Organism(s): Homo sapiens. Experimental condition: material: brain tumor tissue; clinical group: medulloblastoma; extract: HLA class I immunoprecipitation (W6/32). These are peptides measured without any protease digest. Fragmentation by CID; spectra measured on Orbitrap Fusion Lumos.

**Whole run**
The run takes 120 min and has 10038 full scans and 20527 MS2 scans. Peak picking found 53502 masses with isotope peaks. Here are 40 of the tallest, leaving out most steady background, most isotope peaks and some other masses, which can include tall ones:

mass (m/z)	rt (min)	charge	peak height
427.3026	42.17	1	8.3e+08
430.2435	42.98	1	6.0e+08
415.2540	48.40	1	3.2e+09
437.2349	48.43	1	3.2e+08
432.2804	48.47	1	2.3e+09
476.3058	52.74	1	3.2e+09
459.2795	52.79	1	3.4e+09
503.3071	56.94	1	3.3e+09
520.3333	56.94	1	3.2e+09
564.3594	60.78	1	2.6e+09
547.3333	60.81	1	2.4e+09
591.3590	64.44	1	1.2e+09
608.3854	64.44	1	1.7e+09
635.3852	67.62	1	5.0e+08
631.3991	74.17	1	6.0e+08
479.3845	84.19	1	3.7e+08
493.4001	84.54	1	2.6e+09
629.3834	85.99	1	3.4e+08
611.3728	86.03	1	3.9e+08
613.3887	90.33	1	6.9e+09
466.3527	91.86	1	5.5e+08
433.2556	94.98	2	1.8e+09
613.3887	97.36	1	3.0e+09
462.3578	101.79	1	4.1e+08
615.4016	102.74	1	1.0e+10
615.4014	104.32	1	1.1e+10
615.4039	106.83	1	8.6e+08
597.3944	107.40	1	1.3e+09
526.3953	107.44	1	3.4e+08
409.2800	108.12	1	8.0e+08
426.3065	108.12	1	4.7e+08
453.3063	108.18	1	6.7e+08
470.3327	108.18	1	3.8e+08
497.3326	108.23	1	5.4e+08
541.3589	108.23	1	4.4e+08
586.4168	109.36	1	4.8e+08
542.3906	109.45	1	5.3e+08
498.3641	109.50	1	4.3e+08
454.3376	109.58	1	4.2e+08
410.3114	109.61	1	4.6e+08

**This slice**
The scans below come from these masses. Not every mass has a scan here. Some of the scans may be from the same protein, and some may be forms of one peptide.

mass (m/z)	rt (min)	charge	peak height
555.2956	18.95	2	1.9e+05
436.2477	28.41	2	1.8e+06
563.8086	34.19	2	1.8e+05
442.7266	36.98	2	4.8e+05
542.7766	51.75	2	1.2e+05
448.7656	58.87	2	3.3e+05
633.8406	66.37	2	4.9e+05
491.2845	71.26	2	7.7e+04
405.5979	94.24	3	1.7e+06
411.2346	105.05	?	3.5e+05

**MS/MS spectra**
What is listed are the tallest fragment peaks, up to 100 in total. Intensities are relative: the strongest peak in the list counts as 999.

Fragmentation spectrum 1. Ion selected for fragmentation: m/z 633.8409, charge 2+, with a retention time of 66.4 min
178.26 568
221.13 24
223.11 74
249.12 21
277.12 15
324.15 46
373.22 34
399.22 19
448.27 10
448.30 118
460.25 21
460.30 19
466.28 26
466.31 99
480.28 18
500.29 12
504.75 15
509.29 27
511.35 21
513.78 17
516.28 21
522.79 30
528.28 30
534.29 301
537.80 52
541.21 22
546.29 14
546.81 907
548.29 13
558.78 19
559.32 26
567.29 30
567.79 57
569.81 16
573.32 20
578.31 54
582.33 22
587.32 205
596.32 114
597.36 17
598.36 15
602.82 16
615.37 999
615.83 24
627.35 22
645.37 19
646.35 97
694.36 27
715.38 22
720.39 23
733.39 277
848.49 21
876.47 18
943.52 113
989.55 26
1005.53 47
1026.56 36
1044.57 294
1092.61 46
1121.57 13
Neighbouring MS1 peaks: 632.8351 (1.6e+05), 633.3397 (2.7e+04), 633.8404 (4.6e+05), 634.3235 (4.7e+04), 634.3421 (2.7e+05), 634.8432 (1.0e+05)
Fragment annotation: y_2 = 223.11 | y_3 = 324.15 | y_5 = 534.29 | y_7 = 720.39 | y_8 = 848.49 | y_10 = 1092.61 | y_10++ = 546.81 | b_6 = 646.35 | b_7 = 733.39 | b_9 = 943.52 | b_10 = 1044.57 | b_10++ = 522.79 | b_11++ = 596.32 | y_5-H2O = 516.28 | y_10-H2O++ = 537.80 | b_7-H2O = 715.38 | b_10-H2O = 1026.56 | b_10-H2O++ = 513.78 | b_11-H2O++ = 587.32 | internal TF-CO = 221.13 | internal TF = 249.12 | internal PFK = 373.22 | internal SPLT = 399.22 | internal SPFK = 460.25 | internal PFKVS = 559.32
Sequences that fit:
1. SSPFKVSPLTFG, probability 0.99

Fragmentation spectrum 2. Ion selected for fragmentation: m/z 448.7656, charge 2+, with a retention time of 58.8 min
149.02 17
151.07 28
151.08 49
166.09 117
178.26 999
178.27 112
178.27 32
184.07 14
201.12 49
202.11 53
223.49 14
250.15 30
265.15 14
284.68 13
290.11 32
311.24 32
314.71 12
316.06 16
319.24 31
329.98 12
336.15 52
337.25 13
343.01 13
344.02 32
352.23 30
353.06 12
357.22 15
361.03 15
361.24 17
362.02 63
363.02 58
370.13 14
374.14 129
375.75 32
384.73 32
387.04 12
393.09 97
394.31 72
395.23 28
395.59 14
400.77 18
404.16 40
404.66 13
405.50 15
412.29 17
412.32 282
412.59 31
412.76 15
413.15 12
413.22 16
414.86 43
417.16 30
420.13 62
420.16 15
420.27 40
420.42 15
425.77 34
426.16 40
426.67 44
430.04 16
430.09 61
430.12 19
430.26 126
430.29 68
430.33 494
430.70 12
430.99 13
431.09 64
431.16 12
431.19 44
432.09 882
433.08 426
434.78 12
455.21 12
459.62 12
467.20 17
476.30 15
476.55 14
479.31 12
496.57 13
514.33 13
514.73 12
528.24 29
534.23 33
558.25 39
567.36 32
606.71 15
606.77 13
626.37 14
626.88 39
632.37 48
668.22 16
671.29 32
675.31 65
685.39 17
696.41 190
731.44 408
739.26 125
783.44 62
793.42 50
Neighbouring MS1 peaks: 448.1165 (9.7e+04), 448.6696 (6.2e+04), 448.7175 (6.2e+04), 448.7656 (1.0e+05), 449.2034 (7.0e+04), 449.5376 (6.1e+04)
Fragment annotation: y_1 = 166.09 | y_2 = 265.15 | y_6 = 696.41 | y_7 = 783.44 | b_2 = 201.12 | b_6 = 632.37 | b_7 = 731.44 | b_7-H2O++ = 357.22
Sequences that fit:
1. LSGKVFVF, probability 0.65

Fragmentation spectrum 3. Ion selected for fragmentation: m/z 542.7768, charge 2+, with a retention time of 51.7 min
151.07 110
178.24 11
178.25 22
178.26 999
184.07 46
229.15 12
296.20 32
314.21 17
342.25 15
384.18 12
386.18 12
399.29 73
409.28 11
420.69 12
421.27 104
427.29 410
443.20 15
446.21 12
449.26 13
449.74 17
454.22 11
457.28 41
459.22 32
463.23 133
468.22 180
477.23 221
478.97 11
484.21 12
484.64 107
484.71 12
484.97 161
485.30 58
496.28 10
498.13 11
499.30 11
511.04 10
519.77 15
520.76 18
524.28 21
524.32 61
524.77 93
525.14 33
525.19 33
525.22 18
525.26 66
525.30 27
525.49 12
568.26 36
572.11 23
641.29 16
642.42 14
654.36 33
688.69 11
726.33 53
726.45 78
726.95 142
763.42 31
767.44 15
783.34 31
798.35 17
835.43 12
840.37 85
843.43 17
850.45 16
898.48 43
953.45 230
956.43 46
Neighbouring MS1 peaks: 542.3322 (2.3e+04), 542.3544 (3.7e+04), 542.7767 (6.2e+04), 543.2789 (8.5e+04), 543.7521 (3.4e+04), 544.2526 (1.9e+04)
Fragment annotation: y_7 = 654.36 | y_8 = 767.44 | y_9 = 898.48 | y_9++ = 449.74 | b_5 = 568.26 | b_7 = 726.33 | b_8 = 783.34 | b_9 = 840.37 | b_9++ = 420.69 | b_10 = 953.45 | b_10++ = 477.23 | b_10-H2O++ = 468.22
Sequences that fit:
1. GEMLHGTGGLL, probability 0.99

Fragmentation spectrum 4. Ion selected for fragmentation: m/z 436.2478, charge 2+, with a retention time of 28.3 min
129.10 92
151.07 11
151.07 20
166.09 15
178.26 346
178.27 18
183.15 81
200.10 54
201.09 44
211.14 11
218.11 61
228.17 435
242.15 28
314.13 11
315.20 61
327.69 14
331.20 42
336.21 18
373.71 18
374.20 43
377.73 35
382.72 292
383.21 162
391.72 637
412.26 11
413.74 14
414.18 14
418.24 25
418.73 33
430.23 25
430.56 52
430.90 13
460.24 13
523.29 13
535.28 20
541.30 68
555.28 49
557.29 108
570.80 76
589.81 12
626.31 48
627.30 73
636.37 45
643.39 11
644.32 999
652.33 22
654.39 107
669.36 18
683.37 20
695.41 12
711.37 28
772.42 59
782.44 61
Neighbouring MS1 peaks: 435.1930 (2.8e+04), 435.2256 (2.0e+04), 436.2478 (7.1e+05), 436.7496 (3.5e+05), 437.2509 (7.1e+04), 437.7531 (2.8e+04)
Fragment annotation: y_2 = 218.11 | y_3 = 331.20 | y_4 = 460.24 | y_5 = 557.29 | y_6 = 644.32 | y_7 = 772.42 | b_2 = 228.17 | b_3 = 315.20 | b_4 = 412.26 | b_5 = 541.30 | b_6 = 654.39 | b_6++ = 327.69 | b_7 = 782.44 | b_7++ = 391.72 | y_2-H2O = 200.10 | y_2-NH3 = 201.09 | y_6-H2O = 626.31 | y_6-NH3 = 627.30 | b_2-NH3 = 211.14 | b_5-H2O = 523.29 | b_6-H2O = 636.37 | b_7-H2O++ = 382.72 | b_7-NH3++ = 383.21 | internal LQ = 242.15 | internal SPE = 314.13
Sequences that fit:
1. VKSPELQA, probability 0.99

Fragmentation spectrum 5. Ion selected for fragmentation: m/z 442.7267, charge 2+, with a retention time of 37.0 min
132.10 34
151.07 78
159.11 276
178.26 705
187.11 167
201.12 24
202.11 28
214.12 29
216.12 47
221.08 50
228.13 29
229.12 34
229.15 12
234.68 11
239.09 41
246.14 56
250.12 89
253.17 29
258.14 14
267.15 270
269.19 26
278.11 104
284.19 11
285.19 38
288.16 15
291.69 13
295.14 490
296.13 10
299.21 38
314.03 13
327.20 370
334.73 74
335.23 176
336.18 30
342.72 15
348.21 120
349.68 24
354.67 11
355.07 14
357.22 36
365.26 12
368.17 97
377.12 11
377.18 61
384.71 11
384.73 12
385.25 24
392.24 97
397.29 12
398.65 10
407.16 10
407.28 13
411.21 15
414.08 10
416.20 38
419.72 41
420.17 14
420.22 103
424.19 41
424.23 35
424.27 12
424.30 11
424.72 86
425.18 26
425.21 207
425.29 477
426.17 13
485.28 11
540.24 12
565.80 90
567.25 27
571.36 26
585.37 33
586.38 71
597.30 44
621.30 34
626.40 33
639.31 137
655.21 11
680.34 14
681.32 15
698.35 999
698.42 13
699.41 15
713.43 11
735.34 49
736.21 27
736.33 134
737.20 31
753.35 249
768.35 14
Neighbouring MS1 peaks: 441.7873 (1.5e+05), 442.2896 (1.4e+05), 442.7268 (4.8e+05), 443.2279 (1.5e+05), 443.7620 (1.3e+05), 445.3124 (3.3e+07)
Fragment annotation: y_1 = 132.10 | y_2 = 246.14 | y_5 = 597.30 | y_6 = 698.35 | y_6++ = 349.68 | b_2 = 187.11 | b_3 = 288.16 | b_5 = 540.24 | b_6 = 639.31 | b_7 = 753.35 | b_7++ = 377.18 | y_2-H2O = 228.13 | y_2-NH3 = 229.12 | y_3-H2O = 327.20 | y_6-H2O = 680.34 | y_6-NH3 = 681.32 | b_6-H2O = 621.30 | b_7-H2O = 735.34 | b_7-NH3 = 736.33 | b_7-H2O++ = 368.17 | a_2 = 159.11
Sequences that fit:
1. SVTDHVNL, probability 0.95

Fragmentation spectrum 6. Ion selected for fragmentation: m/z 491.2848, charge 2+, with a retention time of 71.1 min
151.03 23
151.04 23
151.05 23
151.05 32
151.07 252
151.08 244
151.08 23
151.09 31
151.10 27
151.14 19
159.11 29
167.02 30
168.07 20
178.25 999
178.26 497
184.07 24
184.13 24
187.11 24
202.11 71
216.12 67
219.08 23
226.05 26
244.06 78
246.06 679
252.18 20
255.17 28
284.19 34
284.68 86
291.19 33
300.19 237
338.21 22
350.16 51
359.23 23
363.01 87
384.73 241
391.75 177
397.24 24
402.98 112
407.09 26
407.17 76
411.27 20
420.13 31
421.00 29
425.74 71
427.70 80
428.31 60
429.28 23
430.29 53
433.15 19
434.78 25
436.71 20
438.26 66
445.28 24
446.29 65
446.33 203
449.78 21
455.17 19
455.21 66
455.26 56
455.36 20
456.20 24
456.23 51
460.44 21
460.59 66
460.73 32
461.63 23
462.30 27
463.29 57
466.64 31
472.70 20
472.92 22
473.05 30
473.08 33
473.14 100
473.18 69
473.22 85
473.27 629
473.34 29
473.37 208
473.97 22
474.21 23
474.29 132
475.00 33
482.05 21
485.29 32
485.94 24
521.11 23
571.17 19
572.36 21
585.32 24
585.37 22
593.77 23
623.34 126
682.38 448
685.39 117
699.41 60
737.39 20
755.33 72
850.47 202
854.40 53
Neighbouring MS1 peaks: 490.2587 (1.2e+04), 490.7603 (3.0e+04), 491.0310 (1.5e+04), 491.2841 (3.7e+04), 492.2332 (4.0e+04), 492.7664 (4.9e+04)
Fragment annotation: y_3 = 359.23 | y_5 = 585.32 | y_6 = 682.38 | b_2 = 187.11 | b_3 = 300.19 | b_4 = 397.24 | b_6 = 623.34 | b_7 = 737.39 | b_8 = 850.47 | a_2 = 159.11
Sequences that fit:
1. SVLPPENIL, probability 0.90

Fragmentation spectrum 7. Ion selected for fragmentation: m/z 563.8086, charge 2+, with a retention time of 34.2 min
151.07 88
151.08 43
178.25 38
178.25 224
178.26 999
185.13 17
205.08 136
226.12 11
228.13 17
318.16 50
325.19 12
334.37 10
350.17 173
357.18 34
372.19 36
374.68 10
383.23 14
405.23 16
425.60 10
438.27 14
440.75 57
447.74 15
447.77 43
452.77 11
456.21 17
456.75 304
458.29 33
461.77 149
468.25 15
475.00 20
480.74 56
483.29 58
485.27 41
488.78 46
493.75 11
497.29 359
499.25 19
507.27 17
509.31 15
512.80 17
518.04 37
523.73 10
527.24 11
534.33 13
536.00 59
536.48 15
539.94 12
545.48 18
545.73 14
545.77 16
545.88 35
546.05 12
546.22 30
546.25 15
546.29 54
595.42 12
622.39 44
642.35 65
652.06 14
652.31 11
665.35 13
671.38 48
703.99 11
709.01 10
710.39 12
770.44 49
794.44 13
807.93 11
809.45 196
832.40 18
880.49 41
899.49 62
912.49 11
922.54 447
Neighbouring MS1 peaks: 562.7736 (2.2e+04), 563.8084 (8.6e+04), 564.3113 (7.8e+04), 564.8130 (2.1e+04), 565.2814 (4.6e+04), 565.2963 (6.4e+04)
Fragment annotation: y_2 = 205.08 | y_3 = 318.16 | y_6 = 642.35 | y_7 = 770.44 | y_8 = 899.49 | y_9++ = 507.27 | b_2 = 228.13 | b_3 = 357.18 | b_4 = 485.27 | b_6 = 710.39 | b_7 = 809.45 | b_7++ = 405.23 | b_8 = 922.54 | b_8++ = 461.77 | b_9++ = 497.29 | b_4-NH3 = 468.25 | b_8-H2O++ = 452.77 | b_9-NH3++ = 488.78 | internal PQV = 325.19 | internal NEK = 372.19 | internal PQVI = 438.27 | internal PQVIA = 509.31
Sequences that fit:
1. INEKPQVIAD, probability 0.99

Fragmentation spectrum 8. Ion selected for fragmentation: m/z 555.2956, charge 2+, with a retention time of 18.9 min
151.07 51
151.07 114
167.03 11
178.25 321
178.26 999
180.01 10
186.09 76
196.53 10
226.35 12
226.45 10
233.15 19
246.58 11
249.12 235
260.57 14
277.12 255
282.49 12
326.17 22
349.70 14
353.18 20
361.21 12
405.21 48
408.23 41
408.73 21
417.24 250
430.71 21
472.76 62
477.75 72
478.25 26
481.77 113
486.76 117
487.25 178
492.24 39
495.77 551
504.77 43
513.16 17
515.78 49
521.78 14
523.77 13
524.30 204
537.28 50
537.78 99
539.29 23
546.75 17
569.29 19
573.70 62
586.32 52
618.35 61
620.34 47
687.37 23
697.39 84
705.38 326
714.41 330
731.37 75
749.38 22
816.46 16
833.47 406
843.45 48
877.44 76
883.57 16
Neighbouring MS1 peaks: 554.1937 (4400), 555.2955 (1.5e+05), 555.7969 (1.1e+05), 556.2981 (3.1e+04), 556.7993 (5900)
Fragment annotation: y_2 = 233.15 | y_3 = 361.21 | y_5 = 618.35 | y_6 = 705.38 | y_7 = 833.47 | y_7++ = 417.24 | b_2 = 277.12 | b_3 = 405.21 | b_4 = 492.24 | b_5 = 620.34 | b_6 = 749.38 | b_7 = 877.44 | b_8++ = 495.77 | y_6-H2O = 687.37 | y_7-H2O++ = 408.23 | y_7-NH3++ = 408.73 | y_8-H2O++ = 472.76 | b_6-H2O = 731.37 | b_7-NH3++ = 430.71 | b_8-H2O++ = 486.76 | b_8-NH3++ = 487.25 | a_2 = 249.12
Sequences that fit:
1. FEKSKEQLT, probability 0.99

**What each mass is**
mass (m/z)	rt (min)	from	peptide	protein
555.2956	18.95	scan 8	FEKSKEQLT	APOA2
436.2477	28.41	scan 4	VKSPELQA	APOA2
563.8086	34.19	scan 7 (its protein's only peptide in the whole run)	INEKPQVIAD	EDF1 (rests on one peptide)
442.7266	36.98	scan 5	SVTDHVNL	APCS
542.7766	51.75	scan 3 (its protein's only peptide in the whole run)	GEMLHGTGGLL	FOLR2 (rests on one peptide)
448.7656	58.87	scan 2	LSGKVFVF (uncertain)	APCS, if the peptide is right
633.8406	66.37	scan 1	SSPFKVSPLTFG	CAVIN2
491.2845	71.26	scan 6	SVLPPENIL	APCS
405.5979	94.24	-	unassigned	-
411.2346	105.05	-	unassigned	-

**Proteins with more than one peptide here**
- Scans 4 and 8: 2 peptides of Apolipoprotein A-II (APOA2, P02652). These scans cover residues 52-59 and 65-73 of its 100 residues.
- Scans 5 and 6: 2 peptides of Serum amyloid P-component (APCS, P02743). These scans cover residues 34-41 and 181-189 of its 223 residues. Scan 2 may belong here too.